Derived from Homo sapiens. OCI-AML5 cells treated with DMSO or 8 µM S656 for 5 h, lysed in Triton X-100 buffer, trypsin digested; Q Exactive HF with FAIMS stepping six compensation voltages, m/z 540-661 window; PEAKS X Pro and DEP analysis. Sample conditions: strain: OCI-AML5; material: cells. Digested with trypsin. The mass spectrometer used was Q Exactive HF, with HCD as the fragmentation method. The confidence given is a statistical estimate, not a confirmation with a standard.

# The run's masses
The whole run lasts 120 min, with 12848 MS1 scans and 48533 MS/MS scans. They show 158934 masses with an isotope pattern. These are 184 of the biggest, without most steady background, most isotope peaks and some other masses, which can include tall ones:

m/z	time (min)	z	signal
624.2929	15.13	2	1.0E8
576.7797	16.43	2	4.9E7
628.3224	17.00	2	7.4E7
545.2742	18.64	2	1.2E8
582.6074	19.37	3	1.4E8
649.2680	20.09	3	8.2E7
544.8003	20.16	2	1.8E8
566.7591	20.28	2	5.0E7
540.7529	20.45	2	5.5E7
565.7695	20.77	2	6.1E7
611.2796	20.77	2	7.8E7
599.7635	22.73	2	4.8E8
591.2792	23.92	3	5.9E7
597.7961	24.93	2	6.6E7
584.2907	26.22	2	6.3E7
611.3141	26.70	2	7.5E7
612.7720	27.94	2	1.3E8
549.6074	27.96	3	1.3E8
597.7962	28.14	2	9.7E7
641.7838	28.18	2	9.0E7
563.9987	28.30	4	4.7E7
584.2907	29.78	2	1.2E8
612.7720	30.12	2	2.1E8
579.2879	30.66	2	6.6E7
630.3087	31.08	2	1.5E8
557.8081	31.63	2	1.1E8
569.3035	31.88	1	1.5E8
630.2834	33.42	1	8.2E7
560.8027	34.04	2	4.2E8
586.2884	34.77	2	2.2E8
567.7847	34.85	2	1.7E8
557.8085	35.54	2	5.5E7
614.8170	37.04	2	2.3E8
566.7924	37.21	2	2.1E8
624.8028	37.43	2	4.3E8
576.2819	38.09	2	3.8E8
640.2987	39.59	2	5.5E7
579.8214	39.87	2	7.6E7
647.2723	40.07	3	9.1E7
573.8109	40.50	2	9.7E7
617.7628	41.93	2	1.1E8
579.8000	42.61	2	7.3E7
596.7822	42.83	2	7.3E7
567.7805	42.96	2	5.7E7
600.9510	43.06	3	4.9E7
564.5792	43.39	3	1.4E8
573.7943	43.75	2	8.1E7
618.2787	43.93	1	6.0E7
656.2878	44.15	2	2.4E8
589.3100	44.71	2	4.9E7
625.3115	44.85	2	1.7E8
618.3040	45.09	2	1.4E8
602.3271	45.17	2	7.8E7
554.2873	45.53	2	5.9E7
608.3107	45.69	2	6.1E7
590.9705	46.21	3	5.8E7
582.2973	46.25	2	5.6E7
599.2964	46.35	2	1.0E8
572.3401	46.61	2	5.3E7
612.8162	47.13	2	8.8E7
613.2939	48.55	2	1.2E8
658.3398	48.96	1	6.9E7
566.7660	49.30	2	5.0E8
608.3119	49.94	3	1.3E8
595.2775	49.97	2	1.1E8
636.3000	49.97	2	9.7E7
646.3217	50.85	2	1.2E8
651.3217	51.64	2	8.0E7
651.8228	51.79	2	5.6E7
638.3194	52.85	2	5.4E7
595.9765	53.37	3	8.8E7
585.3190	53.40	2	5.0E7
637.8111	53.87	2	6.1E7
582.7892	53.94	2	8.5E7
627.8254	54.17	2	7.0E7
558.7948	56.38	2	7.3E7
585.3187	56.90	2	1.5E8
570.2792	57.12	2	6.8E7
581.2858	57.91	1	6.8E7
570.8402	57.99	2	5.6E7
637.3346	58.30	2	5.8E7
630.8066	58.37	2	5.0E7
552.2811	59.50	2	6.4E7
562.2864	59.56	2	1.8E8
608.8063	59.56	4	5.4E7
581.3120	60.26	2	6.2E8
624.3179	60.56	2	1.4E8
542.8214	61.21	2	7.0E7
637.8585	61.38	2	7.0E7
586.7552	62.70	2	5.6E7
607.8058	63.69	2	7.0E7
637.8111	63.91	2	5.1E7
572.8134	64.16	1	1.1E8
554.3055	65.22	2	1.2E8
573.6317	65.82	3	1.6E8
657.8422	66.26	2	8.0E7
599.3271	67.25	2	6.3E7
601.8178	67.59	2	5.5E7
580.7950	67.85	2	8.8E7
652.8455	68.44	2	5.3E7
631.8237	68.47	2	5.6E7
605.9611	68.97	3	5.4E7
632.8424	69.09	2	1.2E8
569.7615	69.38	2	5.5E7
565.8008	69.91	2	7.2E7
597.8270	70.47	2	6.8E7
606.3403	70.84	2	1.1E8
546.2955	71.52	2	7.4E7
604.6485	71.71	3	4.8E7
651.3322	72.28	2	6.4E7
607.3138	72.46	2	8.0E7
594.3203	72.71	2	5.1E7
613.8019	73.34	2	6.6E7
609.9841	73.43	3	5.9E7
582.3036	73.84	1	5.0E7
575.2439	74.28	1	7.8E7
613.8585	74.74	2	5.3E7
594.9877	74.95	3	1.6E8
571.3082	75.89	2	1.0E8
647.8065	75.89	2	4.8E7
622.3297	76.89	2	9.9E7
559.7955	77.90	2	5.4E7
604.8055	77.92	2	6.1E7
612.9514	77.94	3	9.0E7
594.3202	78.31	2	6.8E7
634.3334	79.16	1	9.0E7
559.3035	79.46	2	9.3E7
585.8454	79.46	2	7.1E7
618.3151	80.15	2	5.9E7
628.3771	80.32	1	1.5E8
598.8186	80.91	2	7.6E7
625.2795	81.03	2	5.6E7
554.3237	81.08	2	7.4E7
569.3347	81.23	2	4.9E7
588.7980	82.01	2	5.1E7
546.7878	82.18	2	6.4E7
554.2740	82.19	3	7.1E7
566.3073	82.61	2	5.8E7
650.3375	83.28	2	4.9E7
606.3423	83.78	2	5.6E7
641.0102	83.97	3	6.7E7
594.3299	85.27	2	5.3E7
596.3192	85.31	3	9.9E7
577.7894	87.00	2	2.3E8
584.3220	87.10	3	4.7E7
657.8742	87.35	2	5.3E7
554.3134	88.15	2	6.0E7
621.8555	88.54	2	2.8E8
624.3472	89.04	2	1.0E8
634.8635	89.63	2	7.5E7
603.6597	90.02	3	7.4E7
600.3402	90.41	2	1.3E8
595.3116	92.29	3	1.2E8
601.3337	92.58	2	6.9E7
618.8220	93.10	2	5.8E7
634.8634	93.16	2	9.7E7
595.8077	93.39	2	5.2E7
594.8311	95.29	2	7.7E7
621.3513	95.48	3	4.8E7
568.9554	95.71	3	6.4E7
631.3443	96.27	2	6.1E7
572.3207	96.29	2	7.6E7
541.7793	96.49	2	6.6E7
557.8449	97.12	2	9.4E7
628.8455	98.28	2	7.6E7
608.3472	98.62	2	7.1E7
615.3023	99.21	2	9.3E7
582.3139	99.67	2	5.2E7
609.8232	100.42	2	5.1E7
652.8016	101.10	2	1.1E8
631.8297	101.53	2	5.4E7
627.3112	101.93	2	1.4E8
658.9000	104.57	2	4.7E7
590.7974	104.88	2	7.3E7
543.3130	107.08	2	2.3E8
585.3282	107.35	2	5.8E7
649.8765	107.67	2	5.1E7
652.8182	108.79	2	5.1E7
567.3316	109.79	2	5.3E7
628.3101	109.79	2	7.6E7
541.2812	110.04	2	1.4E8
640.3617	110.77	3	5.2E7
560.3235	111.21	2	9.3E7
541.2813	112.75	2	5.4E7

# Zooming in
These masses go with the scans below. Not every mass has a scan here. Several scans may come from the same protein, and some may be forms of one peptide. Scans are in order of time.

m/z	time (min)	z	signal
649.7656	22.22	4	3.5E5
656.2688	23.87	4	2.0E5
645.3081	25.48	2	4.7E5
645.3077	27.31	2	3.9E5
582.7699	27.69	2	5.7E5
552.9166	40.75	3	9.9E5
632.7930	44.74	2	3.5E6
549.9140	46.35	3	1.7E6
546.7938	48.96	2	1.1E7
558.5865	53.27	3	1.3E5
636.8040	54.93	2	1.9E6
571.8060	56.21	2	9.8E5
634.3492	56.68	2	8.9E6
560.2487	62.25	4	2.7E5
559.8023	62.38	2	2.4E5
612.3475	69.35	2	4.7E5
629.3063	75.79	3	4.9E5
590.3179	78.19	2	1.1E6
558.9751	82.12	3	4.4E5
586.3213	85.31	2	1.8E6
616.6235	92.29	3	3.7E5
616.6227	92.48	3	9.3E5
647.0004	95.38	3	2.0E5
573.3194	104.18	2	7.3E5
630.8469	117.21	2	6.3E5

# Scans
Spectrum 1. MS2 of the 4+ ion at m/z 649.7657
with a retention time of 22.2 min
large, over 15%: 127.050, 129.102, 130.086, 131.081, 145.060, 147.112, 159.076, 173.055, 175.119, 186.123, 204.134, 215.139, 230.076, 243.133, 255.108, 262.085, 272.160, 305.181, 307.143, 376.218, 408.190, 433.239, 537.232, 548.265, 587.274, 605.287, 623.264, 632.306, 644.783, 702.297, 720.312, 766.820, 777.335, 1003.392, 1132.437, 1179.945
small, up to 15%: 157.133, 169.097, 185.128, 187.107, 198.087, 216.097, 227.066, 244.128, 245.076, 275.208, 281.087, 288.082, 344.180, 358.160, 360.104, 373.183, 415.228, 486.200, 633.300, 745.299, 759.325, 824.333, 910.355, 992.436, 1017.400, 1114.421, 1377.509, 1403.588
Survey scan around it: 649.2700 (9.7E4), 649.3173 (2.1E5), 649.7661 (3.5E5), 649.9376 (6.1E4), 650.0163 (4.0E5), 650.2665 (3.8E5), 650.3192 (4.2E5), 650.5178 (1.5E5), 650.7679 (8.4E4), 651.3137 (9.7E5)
Candidate peptides:
1. SALEDKERDEDDEDGDGDGDGATGK | 99%
Protein: Methionine aminopeptidase 2 (METAP2, P50579)
Peak annotations: 129.10 y1-18, 130.09 y1-17, 131.08 a2, 145.06 internal DG-28, 147.11 y1, 157.13 internal AL-28, 159.08 b2, 173.06 internal DG, 185.13 internal AL, 186.12 y2-18, 187.11 y2-17, 204.13 y2, 215.14 internal LE-28, 227.07 internal ED-18, 230.08 internal GDG, 243.13 internal LE, 244.13 internal DK, 245.08 internal ED, 272.16 b3, 288.08 internal DGD, 305.18 y3, 358.16 internal LED, 360.10 internal DED, 376.22 y4, 415.23 y5-18, 433.24 y5, 548.27 y6, 587.27 b10^2+, 605.29 y7, 644.78 b11^2+, 702.30 b12^2+, 720.31 y8, 759.33 y9-18, 766.82 b13^2+, 777.34 y9, 824.33 b14^2+, 910.36 b16^2+, 1403.59 b12

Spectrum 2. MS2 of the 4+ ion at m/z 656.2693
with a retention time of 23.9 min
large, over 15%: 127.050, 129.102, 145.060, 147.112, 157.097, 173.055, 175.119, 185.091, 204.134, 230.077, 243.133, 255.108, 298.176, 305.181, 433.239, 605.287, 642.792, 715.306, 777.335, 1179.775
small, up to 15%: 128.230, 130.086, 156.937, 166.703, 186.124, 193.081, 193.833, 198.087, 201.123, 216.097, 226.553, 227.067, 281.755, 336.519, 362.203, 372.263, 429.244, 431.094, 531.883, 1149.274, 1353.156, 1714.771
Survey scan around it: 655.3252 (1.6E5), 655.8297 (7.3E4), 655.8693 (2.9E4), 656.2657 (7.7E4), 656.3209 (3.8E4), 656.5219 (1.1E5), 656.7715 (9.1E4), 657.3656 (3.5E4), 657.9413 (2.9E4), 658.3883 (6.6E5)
Candidate peptides:
1. (+26)-SALEDKERDEDDEDGDGDGDGATGK | 40%
Protein: Methionine aminopeptidase 2 (METAP2, P50579), if the peptide is right
Peak annotations: 129.10 y1-18, 130.09 y1-17, 145.06 internal DG-28, 147.11 y1, 157.10 a2, 173.06 internal DG, 185.09 b2, 186.12 y2-18, 204.13 y2, 230.08 internal GDG, 243.13 internal LE, 298.18 b3, 305.18 y3, 433.24 y5, 605.29 y7, 715.31 b12^2+, 777.34 y9

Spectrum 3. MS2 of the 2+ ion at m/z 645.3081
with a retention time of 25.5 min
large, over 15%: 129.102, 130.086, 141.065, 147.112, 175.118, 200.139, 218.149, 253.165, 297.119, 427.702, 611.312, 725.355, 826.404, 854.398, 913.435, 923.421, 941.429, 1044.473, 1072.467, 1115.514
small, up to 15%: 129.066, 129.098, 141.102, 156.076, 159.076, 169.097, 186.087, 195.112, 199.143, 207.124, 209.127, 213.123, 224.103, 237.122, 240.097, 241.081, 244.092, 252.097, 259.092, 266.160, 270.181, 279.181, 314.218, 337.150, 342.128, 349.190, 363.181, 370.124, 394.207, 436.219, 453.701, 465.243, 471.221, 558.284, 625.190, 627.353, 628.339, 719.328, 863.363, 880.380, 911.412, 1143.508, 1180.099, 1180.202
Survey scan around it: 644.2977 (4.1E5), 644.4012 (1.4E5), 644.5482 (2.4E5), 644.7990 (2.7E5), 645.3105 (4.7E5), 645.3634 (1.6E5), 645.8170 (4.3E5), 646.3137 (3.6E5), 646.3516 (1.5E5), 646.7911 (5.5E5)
Candidate peptides:
1. (+26)-LRDAENESMAK | 80%
Protein: Formin-like protein 1 (FMNL1, O95466), if the peptide is right
Peak annotations: 129.10 y1-18, 130.09 y1-17, 147.11 y1, 200.14 y2-18, 218.15 y2, 244.09 internal EN, 279.18 b2-17, 349.19 y3, 363.18 b6^2+, 394.21 b3-17, 427.70 b7^2+, 436.22 y4, 465.24 b4-17, 471.22 b8^2+, 611.31 b5, 725.36 b6, 826.40 a7, 854.40 b7, 913.44 a8, 923.42 b8-18, 941.43 b8, 1044.47 a9, 1072.47 b9, 1115.51 a10, 1143.51 b10

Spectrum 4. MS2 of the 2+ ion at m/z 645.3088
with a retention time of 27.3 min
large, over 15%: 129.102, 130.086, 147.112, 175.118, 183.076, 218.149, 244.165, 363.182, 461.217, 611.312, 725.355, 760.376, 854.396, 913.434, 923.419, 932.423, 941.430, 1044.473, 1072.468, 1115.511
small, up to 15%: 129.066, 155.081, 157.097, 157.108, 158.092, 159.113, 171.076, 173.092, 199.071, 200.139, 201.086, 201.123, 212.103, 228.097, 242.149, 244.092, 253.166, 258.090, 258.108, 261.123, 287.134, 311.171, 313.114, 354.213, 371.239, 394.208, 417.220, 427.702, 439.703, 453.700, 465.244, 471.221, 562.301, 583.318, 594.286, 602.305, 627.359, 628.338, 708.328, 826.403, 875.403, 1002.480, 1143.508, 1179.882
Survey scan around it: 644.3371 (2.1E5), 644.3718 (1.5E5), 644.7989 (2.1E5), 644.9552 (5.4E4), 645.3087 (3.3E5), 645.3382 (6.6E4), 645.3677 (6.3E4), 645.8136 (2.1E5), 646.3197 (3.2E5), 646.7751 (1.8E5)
Candidate peptides:
1. (+26)-LRDAENESMAK | 50%
Protein: Formin-like protein 1 (FMNL1, O95466), if the peptide is right
Peak annotations: 129.10 y1-18, 130.09 y1-17, 147.11 y1, 200.14 y2-18, 201.12 y2-17, 218.15 y2, 363.18 b6^2+, 394.21 b3-17, 427.70 b7^2+, 465.24 b4-17, 471.22 b8^2+, 583.32 a5, 594.29 b5-17, 611.31 b5, 708.33 b6-17, 725.36 b6, 826.40 a7, 854.40 b7, 913.43 a8, 923.42 b8-18, 941.43 b8, 1044.47 a9, 1072.47 b9, 1115.51 a10, 1143.51 b10

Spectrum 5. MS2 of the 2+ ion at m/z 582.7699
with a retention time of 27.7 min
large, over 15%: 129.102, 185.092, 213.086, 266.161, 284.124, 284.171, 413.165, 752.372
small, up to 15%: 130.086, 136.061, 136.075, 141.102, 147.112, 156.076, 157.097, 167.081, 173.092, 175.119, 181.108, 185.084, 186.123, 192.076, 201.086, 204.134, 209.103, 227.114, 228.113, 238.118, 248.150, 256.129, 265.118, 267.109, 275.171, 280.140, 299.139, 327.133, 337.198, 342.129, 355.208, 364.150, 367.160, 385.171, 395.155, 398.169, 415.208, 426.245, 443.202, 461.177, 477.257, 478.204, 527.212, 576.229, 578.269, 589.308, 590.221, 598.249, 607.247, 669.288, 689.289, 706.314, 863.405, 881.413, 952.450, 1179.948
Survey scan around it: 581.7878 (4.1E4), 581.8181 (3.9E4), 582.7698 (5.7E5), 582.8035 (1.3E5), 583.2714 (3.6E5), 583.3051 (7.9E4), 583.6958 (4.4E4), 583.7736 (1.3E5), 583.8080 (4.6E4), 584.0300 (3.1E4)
Candidate peptides:
1. (+26)-ADAEYYAAHK | 90%
Protein: Erlin-1 (ERLIN1, O75477)
Peak annotations: 129.10 y1-18, 130.09 y1-17, 136.08 Imm-Y, 147.11 y1, 173.09 internal AE-28, 181.11 internal AH-28, 185.09 a2, 201.09 internal AE, 209.10 internal AH, 213.09 b2, 256.13 a3, 266.16 y2-18, 280.14 internal AAH, 284.12 b3, 284.17 y2, 299.14 internal YY-28, 327.13 internal YY, 337.20 y3-18, 355.21 y3, 364.15 internal AEY, 385.17 a4, 395.16 b4-18, 398.17 internal YYA, 413.17 b4, 426.25 y4, 443.20 internal YAAH, 527.21 internal AEYY, 576.23 b5, 589.31 y5, 752.37 y6, 863.41 y7-18, 881.41 y7, 952.45 y8

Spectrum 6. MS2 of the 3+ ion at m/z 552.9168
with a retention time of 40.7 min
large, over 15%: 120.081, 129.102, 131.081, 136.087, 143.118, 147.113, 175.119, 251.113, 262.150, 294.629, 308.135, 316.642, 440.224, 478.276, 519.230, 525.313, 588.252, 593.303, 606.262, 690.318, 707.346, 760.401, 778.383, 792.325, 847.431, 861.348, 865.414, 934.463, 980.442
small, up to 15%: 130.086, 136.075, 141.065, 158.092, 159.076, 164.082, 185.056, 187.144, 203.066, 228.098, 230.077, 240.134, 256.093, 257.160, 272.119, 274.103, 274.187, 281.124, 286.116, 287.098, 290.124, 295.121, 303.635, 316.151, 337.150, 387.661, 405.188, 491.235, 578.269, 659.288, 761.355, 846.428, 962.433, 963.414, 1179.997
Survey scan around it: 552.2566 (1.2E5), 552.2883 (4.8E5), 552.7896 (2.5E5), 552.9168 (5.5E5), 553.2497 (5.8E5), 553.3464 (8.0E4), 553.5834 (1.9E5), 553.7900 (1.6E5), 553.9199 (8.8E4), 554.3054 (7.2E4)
Candidate peptides:
1. (+26)-HSGPNSADSANDGFVR | 90%
Protein: Heterogeneous nuclear ribonucleoprotein F (HNRNPF, P52597)
Peak annotations: 120.08 Imm-F, 131.08 internal SA-28, 136.09 a1, 141.07 internal SA-18, 158.09 y1-17, 159.08 internal SA, 164.08 b1, 175.12 y1, 185.06 internal DS-18, 203.07 internal DS, 230.08 internal ND, 251.11 b2, 256.09 internal SAD-18, 257.16 y2-17, 274.10 internal SAD, 274.19 y2, 287.10 internal NDG, 290.12 b3-18, 294.63 b6-18^2+, 295.12 b6-17^2+, 303.64 b6^2+, 308.14 b3, 387.66 b8-18^2+, 405.19 b4, 478.28 y4, 491.24 a5, 519.23 b5, 578.27 a6, 588.25 b6-18, 593.30 y5, 606.26 b6, 659.29 b7-18, 690.32 y6-17, 707.35 y6, 761.36 y7-17, 778.38 y7, 792.33 b8, 861.35 b9-18, 865.41 y8, 962.43 y9-18, 963.41 y9-17, 980.44 y9

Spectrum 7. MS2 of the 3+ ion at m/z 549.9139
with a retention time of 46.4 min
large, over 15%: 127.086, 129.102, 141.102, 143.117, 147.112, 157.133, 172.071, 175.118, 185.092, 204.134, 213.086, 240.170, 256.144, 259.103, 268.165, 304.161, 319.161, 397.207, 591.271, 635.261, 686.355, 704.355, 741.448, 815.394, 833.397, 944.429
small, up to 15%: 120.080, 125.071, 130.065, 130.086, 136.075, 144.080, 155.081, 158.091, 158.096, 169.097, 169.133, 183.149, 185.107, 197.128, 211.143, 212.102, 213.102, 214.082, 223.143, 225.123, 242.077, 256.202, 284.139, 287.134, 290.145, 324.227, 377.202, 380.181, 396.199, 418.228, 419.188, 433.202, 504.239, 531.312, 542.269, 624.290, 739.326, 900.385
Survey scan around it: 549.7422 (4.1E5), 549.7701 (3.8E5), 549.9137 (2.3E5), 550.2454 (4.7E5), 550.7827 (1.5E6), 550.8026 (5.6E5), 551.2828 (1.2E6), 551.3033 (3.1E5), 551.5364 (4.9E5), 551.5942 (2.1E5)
Candidate peptides:
1. EQRPMEELSEEDR | 90%
Protein: Formin-like protein 1 (FMNL1, O95466)
Peak annotations: 158.09 y1-17, 175.12 y1, 290.15 y2, 396.20 b3-18, 419.19 y3, 624.29 b5-18, 635.26 y5, 900.39 b7

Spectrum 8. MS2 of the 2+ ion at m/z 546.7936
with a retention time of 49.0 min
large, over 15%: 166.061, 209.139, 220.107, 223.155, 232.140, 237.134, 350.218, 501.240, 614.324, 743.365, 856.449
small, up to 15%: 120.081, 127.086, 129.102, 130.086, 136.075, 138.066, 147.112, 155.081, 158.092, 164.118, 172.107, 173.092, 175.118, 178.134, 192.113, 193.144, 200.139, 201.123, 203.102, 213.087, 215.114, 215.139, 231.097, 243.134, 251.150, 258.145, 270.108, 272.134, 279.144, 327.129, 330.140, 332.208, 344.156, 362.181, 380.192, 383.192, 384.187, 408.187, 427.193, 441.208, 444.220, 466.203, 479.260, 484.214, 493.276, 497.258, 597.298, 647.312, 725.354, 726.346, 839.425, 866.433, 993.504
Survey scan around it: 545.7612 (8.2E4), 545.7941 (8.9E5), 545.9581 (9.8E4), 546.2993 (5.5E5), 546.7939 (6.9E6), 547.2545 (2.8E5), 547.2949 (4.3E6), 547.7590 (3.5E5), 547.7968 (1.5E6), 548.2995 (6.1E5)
Candidate peptides:
1. VHIEIGPDGR | 99%
Protein: Heterogeneous nuclear ribonucleoprotein F (HNRNPF, P52597) (or a close relative)
Peak annotations: 127.09 internal GP-28, 155.08 internal GP, 158.09 y1-17, 175.12 y1, 209.14 a2, 213.09 internal PD, 215.11 y2-17, 215.14 internal IE-28, 223.16 internal HI-28, 232.14 y2, 237.13 b2, 243.13 internal IE, 251.15 internal HI, 270.11 internal GPD, 327.13 internal GPDG, 330.14 y3-17, 332.21 b3-18, 350.22 b3, 362.18 internal HIE-18, 380.19 internal HIE, 383.19 internal IGPD, 427.19 y4-17, 444.22 y4, 479.26 b4, 484.21 y5-17, 493.28 internal HIEI, 497.26 y9^2+, 501.24 y5, 597.30 y6-17, 614.32 y6, 725.35 y7-18, 726.35 y7-17, 743.37 y7, 839.43 y8-17, 856.45 y8, 993.50 y9

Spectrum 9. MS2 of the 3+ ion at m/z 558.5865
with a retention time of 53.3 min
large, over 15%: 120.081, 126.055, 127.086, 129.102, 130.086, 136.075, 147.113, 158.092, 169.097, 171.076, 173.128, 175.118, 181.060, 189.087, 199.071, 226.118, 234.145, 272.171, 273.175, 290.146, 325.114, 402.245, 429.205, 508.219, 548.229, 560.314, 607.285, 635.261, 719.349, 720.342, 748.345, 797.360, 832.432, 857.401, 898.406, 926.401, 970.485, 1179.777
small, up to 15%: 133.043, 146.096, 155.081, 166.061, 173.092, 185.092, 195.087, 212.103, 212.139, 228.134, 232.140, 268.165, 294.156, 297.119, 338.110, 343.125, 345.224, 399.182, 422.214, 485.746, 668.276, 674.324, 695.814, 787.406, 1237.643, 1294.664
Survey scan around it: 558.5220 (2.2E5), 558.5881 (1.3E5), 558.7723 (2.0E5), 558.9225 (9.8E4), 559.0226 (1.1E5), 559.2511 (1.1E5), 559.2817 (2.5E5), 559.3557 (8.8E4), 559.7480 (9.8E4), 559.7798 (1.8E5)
Relative to scan 7, the neutral mass is about 26.02 Da heavier. Recurring here: scan 7's y1, y2 and y5. Shifted by that mass: that scan's b7 to 926.40.
Candidate peptides:
1. (+26)-EQRPMEELSEEDR | 75%
Protein: Formin-like protein 1 (FMNL1, O95466), if the peptide is right
Peak annotations: 158.09 y1-17, 175.12 y1, 212.10 b3-17^2+, 290.15 y2, 399.18 b6^2+, 422.21 b3-18, 548.23 y4, 635.26 y5, 695.81 y11^2+, 748.35 y6, 797.36 b6, 898.41 a7, 926.40 b7

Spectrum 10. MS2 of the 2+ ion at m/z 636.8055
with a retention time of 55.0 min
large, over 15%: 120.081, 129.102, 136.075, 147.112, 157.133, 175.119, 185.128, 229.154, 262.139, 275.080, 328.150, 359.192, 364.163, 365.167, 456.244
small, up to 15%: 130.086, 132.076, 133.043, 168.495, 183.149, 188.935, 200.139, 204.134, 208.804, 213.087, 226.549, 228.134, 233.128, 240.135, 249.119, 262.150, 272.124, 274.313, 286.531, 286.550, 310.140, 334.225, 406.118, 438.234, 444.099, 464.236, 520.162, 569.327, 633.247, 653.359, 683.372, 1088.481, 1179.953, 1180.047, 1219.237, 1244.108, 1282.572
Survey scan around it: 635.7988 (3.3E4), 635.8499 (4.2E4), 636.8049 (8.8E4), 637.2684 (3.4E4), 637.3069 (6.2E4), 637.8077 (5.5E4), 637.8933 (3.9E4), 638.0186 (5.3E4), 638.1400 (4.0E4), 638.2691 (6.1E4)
Candidate peptides:
1. ALNC(cam)MNLPPDK | 99%
Protein: Formin-like protein 1 (FMNL1, O95466)
Peak annotations: 129.10 y1-18, 130.09 y1-17, 133.04 Imm-C(cam), 147.11 y1, 157.13 a2, 185.13 b2, 262.14 y2, 310.14 internal PPD, 359.19 y3, 406.12 internal NC(cam)M, 438.23 y4-18, 456.24 y4, 520.16 internal NC(cam)MN, 569.33 y5, 683.37 y6, 1088.48 y9

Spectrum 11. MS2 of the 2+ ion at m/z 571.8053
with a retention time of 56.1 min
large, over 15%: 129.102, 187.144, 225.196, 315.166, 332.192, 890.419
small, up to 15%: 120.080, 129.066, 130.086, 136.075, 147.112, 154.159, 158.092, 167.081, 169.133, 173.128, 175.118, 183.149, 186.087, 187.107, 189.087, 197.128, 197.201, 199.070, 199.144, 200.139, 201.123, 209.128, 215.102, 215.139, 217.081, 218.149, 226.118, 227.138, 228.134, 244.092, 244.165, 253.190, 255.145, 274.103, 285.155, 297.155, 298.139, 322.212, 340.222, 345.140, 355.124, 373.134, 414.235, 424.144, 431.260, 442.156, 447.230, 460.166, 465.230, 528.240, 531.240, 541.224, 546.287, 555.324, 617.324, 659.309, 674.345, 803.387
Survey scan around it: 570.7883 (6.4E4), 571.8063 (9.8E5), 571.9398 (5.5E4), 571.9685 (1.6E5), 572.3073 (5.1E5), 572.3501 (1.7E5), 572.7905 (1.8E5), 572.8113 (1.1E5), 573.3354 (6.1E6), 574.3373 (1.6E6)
Candidate peptides:
1. (+26)-LLSEGADVNAK | 85%
Protein: Mitochondrial disaggregase (CLPB, Q9H078)
Peak annotations: 129.07 internal GA, 129.10 y1-18, 130.09 y1-17, 147.11 y1, 158.09 internal NA-28, 186.09 internal NA, 187.11 internal DV-28, 189.09 internal SE-28, 199.07 internal SE-18, 200.14 y2-18, 201.12 y2-17, 215.10 internal DV, 217.08 internal SE, 218.15 y2, 225.20 a2, 244.09 internal GAD, 253.19 b2, 274.10 internal SEG, 285.16 internal VNA, 315.17 y3-17, 322.21 b3-18, 332.19 y3, 340.22 b3, 345.14 internal SEGA, 373.13 internal EGAD, 414.24 y4-17, 431.26 y4, 546.29 y5, 617.32 y6, 674.35 y7, 803.39 y8, 890.42 y9

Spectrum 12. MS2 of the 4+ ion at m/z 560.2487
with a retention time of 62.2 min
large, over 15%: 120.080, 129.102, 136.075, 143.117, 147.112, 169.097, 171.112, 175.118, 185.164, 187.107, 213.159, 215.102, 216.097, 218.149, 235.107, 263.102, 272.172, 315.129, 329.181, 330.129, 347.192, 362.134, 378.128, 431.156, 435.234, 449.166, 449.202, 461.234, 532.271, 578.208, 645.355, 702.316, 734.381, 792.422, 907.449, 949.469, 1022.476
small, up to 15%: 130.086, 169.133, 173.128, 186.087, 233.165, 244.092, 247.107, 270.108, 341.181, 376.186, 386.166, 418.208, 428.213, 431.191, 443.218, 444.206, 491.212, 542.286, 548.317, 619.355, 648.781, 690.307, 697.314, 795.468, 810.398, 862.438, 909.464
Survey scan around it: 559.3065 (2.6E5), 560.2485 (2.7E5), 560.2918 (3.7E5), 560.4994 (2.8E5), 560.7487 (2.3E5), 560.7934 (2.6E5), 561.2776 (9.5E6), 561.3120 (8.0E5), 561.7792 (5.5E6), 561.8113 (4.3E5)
Candidate peptides:
1. (+26)-YGDSEFTVQSTTGHC(cam)VHMR | 35%
Protein: Heterogeneous nuclear ribonucleoprotein F (HNRNPF, P52597), if the peptide is right
Peak annotations: 120.08 Imm-F, 136.08 Imm-Y, 175.12 y1, 247.11 b2, 362.13 b3, 431.16 b4-18, 443.22 y3, 449.17 b4, 542.29 y4, 578.21 b5, 648.78 y11-17^2+, 702.32 y5

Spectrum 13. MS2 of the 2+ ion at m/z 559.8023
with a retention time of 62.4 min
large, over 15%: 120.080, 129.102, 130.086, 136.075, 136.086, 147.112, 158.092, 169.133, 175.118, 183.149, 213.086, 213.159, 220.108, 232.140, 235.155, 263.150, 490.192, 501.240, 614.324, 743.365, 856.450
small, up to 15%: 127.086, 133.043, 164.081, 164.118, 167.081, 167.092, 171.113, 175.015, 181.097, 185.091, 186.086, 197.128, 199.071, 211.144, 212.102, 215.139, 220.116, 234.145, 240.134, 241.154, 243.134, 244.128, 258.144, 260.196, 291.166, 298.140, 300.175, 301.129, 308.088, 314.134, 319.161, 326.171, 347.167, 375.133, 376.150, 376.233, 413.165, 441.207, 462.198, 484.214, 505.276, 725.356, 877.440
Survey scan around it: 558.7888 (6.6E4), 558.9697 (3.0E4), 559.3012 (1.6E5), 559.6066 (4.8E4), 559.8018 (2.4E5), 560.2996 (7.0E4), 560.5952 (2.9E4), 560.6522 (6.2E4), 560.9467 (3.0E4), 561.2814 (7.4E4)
Against scan 8, this peptide measures about 26.02 Da heavier. Recurring here: that scan's y1, y2, y5, y6, y7 and y8. Shifted by that mass: that scan's b2 to 263.15, b3 to 376.23, b4 to 505.28.
Candidate peptides:
1. (+26)-VHIEIGPDGR | 90%
Protein: Heterogeneous nuclear ribonucleoprotein F (HNRNPF, P52597) (or a close relative)
Peak annotations: 158.09 y1-17, 175.12 y1, 232.14 y2, 235.16 a2, 263.15 b2, 347.17 y3, 376.23 b3, 484.21 y5-17, 501.24 y5, 505.28 b4, 614.32 y6, 725.36 y7-18, 743.37 y7, 856.45 y8

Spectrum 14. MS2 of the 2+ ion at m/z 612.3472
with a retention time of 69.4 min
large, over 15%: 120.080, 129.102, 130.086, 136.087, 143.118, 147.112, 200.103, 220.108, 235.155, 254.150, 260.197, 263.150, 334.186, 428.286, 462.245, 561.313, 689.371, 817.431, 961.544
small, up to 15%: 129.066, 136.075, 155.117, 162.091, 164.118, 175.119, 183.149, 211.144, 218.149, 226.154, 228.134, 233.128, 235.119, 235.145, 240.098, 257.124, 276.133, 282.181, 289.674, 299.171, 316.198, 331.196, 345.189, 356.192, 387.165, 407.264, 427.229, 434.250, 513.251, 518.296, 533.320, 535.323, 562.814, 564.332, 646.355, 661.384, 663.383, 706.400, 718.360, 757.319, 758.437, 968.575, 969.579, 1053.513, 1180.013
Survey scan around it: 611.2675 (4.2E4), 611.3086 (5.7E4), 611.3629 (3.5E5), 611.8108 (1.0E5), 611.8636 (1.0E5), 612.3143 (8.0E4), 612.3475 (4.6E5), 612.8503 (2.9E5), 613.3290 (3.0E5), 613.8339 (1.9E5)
Candidate peptides:
1. (+26)-VHAQVQQFLK | 85%
Protein: WASH complex subunit 5 (WASHC5, Q12768)
Peak annotations: 120.08 Imm-F, 129.10 y1-18, 130.09 y1-17, 147.11 y1, 200.10 internal AQ, 228.13 internal QV, 235.16 a2, 257.12 internal QQ, 260.20 y2, 263.15 b2, 276.13 internal QF, 299.17 internal AQV, 334.19 b3, 345.19 b6^2+, 356.19 internal QVQ, 407.26 y3, 427.23 internal AQVQ, 434.25 a4, 462.25 b4, 518.30 y4-17, 533.32 a5, 535.32 y4, 561.31 b5, 646.36 y5-17, 663.38 y5, 689.37 b6, 817.43 b7, 961.54 y8

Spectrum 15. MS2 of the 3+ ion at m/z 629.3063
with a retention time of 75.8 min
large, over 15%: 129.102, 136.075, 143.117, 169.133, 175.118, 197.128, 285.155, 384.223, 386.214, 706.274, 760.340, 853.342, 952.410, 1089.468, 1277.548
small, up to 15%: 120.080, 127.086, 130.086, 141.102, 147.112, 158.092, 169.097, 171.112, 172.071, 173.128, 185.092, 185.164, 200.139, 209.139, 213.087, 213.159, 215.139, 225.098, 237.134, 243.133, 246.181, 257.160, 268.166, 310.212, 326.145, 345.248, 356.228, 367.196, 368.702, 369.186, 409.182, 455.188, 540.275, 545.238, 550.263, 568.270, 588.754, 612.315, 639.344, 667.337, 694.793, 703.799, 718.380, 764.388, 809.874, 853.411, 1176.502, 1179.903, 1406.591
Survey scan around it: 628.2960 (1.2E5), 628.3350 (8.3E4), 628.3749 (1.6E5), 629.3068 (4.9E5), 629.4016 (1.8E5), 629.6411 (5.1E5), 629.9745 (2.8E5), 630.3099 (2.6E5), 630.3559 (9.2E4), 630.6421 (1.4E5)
Candidate peptides:
1. VAPVLETSHVFC(cam)C(cam)PNR | 99%
Protein: Elongator complex protein 2 (ELP2, Q6IA86)
Peak annotations: 120.08 Imm-F, 141.10 internal AP-28, 143.12 a2, 158.09 y1-17, 169.10 internal AP, 169.13 internal PV-28, 171.11 b2, 175.12 y1, 185.16 internal VL-28, 197.13 internal PV, 209.14 internal HV-28, 213.16 internal VL, 215.14 internal LE-28, 225.10 internal SH, 237.13 internal HV, 243.13 internal LE, 268.17 b3, 310.21 internal PVL, 326.15 internal TSH, 369.19 y3-17, 386.21 y3, 455.19 internal ETSH, 545.24 y8^2+, 588.75 y9^2+, 694.79 y11-18^2+, 703.80 y11^2+, 706.27 y5, 760.34 y12^2+, 809.87 y13^2+, 853.34 y6, 952.41 y7, 1089.47 y8, 1176.50 y9, 1277.55 y10, 1406.59 y11

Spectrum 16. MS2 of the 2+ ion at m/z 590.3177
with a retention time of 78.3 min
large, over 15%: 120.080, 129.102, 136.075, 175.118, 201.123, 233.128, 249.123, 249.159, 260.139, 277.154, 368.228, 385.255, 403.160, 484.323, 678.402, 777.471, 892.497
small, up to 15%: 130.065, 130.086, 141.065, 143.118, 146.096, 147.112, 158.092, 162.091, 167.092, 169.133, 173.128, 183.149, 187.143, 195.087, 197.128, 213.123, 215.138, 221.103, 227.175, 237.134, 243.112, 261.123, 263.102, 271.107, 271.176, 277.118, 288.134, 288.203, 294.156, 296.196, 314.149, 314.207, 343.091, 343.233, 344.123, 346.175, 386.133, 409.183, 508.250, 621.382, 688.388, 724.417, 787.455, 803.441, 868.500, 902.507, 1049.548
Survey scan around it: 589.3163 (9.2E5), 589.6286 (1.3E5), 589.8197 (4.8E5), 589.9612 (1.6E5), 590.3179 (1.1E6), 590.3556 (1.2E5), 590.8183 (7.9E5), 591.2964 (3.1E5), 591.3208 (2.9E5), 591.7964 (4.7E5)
Candidate peptides:
1. (+26)-NFDVGHVPIR | 90%
Protein: Methionine aminopeptidase 2 (METAP2, P50579)
Peak annotations: 120.08 Imm-F, 141.07 b1, 158.09 y1-17, 167.09 internal GH-28, 169.13 internal VP-28, 175.12 y1, 195.09 internal GH, 197.13 internal VP, 237.13 internal HV, 260.14 a2, 263.10 internal FD, 271.11 b2-17, 271.18 y2-17, 288.13 b2, 288.20 y2, 294.16 internal VGH, 368.23 y3-17, 385.26 y3, 386.13 b3-17, 403.16 b3, 409.18 internal DVGH, 484.32 y4, 621.38 y5, 678.40 y6, 777.47 y7, 892.50 y8

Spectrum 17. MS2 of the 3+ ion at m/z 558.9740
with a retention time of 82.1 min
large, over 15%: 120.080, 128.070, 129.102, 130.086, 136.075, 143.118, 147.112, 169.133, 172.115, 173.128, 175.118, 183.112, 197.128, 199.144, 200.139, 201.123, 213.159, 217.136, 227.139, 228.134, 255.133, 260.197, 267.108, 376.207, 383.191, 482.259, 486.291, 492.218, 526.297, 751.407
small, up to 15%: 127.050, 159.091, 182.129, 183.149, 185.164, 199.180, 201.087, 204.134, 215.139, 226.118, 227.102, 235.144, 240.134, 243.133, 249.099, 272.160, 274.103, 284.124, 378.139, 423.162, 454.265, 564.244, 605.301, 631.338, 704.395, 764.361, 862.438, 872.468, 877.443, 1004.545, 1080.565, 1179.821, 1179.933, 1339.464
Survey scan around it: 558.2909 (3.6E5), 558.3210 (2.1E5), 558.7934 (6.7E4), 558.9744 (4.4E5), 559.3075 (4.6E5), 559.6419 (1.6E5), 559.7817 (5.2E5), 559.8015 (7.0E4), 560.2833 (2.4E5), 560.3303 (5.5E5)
Candidate peptides:
1. (+26)-VEQVLSLEPQHELK | 90%
Protein: Vesicle-associated membrane protein-associated protein B/C (VAPB, O95292)
Peak annotations: 129.10 y1-18, 130.09 y1-17, 147.11 y1, 227.14 a2, 255.13 b2, 260.20 y2, 376.21 y6^2+, 383.19 b3, 454.27 a4, 482.26 b4, 492.22 internal EPQH, 526.30 y4, 605.30 internal PQHEL, 751.41 y6, 862.44 y7-18, 1080.57 y9

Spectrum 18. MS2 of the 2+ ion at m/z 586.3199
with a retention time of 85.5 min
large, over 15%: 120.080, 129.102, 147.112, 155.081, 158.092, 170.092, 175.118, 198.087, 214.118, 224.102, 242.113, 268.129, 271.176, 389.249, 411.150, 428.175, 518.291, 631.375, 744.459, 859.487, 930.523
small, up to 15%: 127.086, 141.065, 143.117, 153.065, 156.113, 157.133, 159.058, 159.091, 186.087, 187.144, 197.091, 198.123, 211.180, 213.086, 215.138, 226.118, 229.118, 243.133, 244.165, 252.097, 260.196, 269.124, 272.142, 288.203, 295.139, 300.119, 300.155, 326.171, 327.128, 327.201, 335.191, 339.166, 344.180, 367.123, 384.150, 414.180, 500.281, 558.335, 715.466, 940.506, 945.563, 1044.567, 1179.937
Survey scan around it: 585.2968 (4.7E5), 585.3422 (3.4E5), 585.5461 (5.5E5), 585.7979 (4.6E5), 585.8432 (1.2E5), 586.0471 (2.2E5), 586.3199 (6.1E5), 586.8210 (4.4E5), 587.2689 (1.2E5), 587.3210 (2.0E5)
Candidate peptides:
1. (+26)-TNADIIETLR | 85%
Protein: Myocyte-specific enhancer factor 2D (MEF2D, Q14814)
Peak annotations: 158.09 y1-17, 175.12 y1, 186.09 internal NA, 187.14 internal TL-28, 214.12 a2, 215.14 internal TL, 224.10 b2-18, 229.12 internal DI, 242.11 b2, 243.13 internal IE, 271.18 y2-17, 288.20 y2, 295.14 b3-18, 300.16 internal ADI, 326.17 internal IET-18, 344.18 internal IET, 389.25 y3, 411.15 b4-17, 428.18 b4, 500.28 y4-18, 518.29 y4, 631.38 y5, 744.46 y6, 859.49 y7, 930.52 y8, 1044.57 y9

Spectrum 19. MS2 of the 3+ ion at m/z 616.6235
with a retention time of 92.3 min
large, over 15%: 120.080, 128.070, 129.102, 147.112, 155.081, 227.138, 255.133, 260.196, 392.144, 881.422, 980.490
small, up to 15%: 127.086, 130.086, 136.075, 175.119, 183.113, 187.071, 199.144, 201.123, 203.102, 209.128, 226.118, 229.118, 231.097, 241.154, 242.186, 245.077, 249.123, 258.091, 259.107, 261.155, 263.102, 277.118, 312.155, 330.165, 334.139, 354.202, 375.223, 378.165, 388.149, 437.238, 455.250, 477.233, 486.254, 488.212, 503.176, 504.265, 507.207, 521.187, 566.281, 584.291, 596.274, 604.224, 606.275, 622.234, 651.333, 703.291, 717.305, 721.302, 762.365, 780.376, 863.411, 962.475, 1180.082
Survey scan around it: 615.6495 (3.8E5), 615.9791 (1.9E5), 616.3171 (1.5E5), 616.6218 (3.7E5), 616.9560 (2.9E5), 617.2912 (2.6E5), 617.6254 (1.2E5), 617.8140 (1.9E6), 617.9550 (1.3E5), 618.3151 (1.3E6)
Candidate peptides:
1. (+26)-AGAFDAVPC(cam)YHWSVGGK | 25%
Protein: Monofunctional C1-tetrahydrofolate synthase, mitochondrial (MTHFD1L, Q6UB35), if the peptide is right
Peak annotations: 120.08 Imm-F, 127.09 a2, 129.10 y1-18, 130.09 y1-17, 136.08 Imm-Y, 147.11 y1, 155.08 b2, 226.12 b3, 261.16 y3, 488.21 b5

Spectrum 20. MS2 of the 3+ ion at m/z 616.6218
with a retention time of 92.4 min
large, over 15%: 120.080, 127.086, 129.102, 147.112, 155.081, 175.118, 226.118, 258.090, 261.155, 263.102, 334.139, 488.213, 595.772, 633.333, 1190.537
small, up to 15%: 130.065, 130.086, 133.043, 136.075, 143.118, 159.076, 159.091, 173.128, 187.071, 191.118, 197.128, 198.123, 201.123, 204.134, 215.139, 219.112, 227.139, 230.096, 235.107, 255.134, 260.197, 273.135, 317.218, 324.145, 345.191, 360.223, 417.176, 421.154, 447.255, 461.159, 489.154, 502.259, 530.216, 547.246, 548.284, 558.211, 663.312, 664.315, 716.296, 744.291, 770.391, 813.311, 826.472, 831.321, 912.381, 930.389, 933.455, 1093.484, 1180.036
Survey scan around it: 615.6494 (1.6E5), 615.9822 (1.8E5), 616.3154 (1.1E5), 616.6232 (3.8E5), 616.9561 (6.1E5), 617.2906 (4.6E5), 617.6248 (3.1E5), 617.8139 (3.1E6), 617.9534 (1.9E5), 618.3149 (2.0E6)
Candidate peptides:
1. (+26)-AGAFDAVPC(cam)YHWSVGGK | 90%
Protein: Monofunctional C1-tetrahydrofolate synthase, mitochondrial (MTHFD1L, Q6UB35)
Peak annotations: 120.08 Imm-F, 127.09 a2, 129.10 y1-18, 130.09 y1-17, 133.04 Imm-C(cam), 136.08 Imm-Y, 147.11 y1, 155.08 b2, 159.08 internal DA-28, 159.09 Imm-W, 187.07 internal DA, 191.12 internal AF-28, 197.13 internal VP, 198.12 a3, 204.13 y2, 219.11 internal AF, 226.12 b3, 230.10 internal PC(cam)-28, 235.11 internal FD-28, 258.09 internal PC(cam), 261.16 y3, 263.10 internal FD, 324.15 internal HW, 334.14 internal AFD, 360.22 y4, 421.15 internal PC(cam)Y, 447.26 y5, 461.16 internal C(cam)YH, 488.21 b5, 547.25 y9^2+, 558.21 internal PC(cam)YH, 595.77 y10^2+, 633.33 y6, 744.29 internal PC(cam)YHW, 770.39 y7, 831.32 internal PC(cam)YHWS, 933.46 y8, 1093.48 y9, 1190.54 y10

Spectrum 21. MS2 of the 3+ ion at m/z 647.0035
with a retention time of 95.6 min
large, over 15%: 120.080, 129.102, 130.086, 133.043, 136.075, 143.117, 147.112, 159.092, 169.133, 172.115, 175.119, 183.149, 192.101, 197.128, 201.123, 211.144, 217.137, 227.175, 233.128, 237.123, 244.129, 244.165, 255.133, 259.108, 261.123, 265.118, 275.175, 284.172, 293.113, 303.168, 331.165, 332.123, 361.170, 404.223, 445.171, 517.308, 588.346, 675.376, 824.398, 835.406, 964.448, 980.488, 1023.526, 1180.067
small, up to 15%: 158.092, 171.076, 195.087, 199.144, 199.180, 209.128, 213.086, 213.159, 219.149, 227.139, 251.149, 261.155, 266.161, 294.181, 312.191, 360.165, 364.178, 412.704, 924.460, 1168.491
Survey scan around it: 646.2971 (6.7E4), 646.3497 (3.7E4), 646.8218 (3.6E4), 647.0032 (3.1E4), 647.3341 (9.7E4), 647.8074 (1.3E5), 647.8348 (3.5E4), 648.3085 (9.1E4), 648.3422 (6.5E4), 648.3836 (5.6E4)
Candidate peptides:
1. (+26)-LATYEEILGVPHASEQR | 40%
Protein: NBAS subunit of NRZ tethering complex (NBAS, A2RRP1), if the peptide is right
Peak annotations: 136.08 Imm-Y, 158.09 y1-17, 175.12 y1, 183.15 a2, 211.14 b2, 294.18 b3-18, 312.19 b3, 364.18 y6^2+, 412.70 y7^2+, 824.40 y7, 980.49 y9

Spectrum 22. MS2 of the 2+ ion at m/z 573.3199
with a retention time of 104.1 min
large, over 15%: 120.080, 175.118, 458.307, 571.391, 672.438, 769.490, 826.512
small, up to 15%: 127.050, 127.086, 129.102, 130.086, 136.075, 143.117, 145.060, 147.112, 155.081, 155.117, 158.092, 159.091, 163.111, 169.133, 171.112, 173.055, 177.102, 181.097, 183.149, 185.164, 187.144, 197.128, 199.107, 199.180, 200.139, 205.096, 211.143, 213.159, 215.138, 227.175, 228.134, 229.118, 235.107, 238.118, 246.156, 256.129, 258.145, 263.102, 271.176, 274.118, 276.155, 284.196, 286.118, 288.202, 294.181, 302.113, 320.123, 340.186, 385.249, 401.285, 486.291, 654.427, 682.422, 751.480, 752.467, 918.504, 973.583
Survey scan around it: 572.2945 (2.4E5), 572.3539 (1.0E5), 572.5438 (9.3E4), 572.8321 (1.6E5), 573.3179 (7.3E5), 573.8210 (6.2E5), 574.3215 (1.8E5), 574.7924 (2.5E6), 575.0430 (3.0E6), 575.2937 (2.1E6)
Candidate peptides:
1. GDFGPTLGLLR | 99%
Protein: Myocyte-specific enhancer factor 2D (MEF2D, Q14814)
Peak annotations: 120.08 Imm-F, 127.09 internal GP-28, 143.12 internal LG-28, 145.06 a2, 155.08 internal GP, 158.09 y1-17, 171.11 internal LG, 173.06 b2, 175.12 y1, 177.10 internal FG-28, 181.10 internal PT-18, 187.14 internal TL-28, 197.13 internal TL-18, 199.11 internal PT, 199.18 internal LL-28, 205.10 internal FG, 215.14 internal TL, 227.18 internal LL, 235.11 internal DF-28, 238.12 internal GPT-18, 256.13 internal GPT, 263.10 internal DF, 271.18 y2-17, 284.20 internal LGL, 288.20 y2, 302.11 b3-18, 320.12 b3, 385.25 y7^2+, 401.29 y3, 458.31 y4, 571.39 y5, 654.43 y6-18, 672.44 y6, 751.48 y7-18, 752.47 y7-17, 769.49 y7, 826.51 y8, 973.58 y9

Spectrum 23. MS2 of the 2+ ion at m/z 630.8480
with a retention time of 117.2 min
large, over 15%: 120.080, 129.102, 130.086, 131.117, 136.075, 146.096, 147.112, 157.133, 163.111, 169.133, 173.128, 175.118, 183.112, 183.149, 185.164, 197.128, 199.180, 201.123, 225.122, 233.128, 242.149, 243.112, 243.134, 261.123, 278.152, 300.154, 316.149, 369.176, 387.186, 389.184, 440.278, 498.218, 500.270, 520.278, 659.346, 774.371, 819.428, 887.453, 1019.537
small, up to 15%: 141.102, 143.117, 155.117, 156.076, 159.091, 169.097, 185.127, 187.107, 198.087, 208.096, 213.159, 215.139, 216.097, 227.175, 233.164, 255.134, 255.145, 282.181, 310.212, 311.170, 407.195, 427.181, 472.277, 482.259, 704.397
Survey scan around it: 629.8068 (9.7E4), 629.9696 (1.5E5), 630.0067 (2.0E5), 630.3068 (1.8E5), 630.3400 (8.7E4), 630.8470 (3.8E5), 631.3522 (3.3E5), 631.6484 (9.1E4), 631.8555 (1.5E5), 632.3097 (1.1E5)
Candidate peptides:
1. LQSLDALLEMK | 99%
Protein: Formin-like protein 1 (FMNL1, O95466)
Peak annotations: 129.10 y1-18, 130.09 y1-17, 147.11 y1, 225.12 b2-17, 242.15 b2, 261.12 y2-17, 278.15 y2, 300.15 internal LDA, 311.17 b3-18, 316.15 internal SLD, 387.19 internal SLDA, 389.18 y3-18, 407.20 y3, 520.28 y4, 704.40 y6, 819.43 y7, 1019.54 y9

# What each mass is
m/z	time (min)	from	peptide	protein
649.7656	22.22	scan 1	SALEDKERDEDDEDGDGDGDGATGK	METAP2
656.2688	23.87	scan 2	(+26)-SALEDKERDEDDEDGDGDGDGATGK (only a guess)	METAP2, if the peptide is right
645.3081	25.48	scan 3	(+26)-LRDAENESMAK (uncertain)	FMNL1, if the peptide is right
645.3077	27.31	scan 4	(+26)-LRDAENESMAK (only a guess)	FMNL1, if the peptide is right
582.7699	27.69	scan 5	(+26)-ADAEYYAAHK	ERLIN1
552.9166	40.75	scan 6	(+26)-HSGPNSADSANDGFVR	HNRNPF
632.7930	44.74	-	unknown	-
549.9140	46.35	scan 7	EQRPMEELSEEDR	FMNL1
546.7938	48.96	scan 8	VHIEIGPDGR	HNRNPF (or a close relative)
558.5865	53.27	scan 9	(+26)-EQRPMEELSEEDR (uncertain)	FMNL1, if the peptide is right
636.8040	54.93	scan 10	ALNC(cam)MNLPPDK	FMNL1
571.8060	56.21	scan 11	(+26)-LLSEGADVNAK	CLPB
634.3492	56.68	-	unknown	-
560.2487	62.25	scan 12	(+26)-YGDSEFTVQSTTGHC(cam)VHMR (only a guess)	HNRNPF, if the peptide is right
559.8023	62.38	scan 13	(+26)-VHIEIGPDGR	HNRNPF (or a close relative)
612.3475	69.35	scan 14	(+26)-VHAQVQQFLK	WASHC5
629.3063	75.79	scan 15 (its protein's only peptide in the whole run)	VAPVLETSHVFC(cam)C(cam)PNR	ELP2 (rests on one peptide)
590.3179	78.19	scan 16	(+26)-NFDVGHVPIR	METAP2
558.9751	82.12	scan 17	(+26)-VEQVLSLEPQHELK	VAPB
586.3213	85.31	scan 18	(+26)-TNADIIETLR	MEF2D
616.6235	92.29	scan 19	(+26)-AGAFDAVPC(cam)YHWSVGGK (only a guess)	MTHFD1L, if the peptide is right
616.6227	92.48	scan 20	(+26)-AGAFDAVPC(cam)YHWSVGGK	MTHFD1L
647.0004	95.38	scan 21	(+26)-LATYEEILGVPHASEQR (only a guess)	NBAS, if the peptide is right
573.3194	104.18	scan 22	GDFGPTLGLLR	MEF2D
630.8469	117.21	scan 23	LQSLDALLEMK	FMNL1

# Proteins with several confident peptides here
- Scans 1 and 16: 2 peptides of Methionine aminopeptidase 2 (METAP2, P50579). These scans cover residues 74-98 and 386-395 of its 478 residues. Scan 2 may belong here too.
- Scans 6, 8 and 13: 2 peptides of Heterogeneous nuclear ribonucleoprotein F (HNRNPF, P52597). These scans cover residues 99-114 and 317-326 of its 415 residues. 1 of the peptides could also come from a close relative. Scan 12 may belong here too.
- Scans 7, 10 and 23: 3 peptides of Formin-like protein 1 (FMNL1, O95466). These scans cover residues 42-52, 771-783 and 861-871 of its 1100 residues. Scans 3, 4 and 9 may belong here too.
- Scans 18 and 22: 2 peptides of Myocyte-specific enhancer factor 2D (MEF2D, Q14814). These scans cover residues 80-89 and 488-498 of its 521 residues.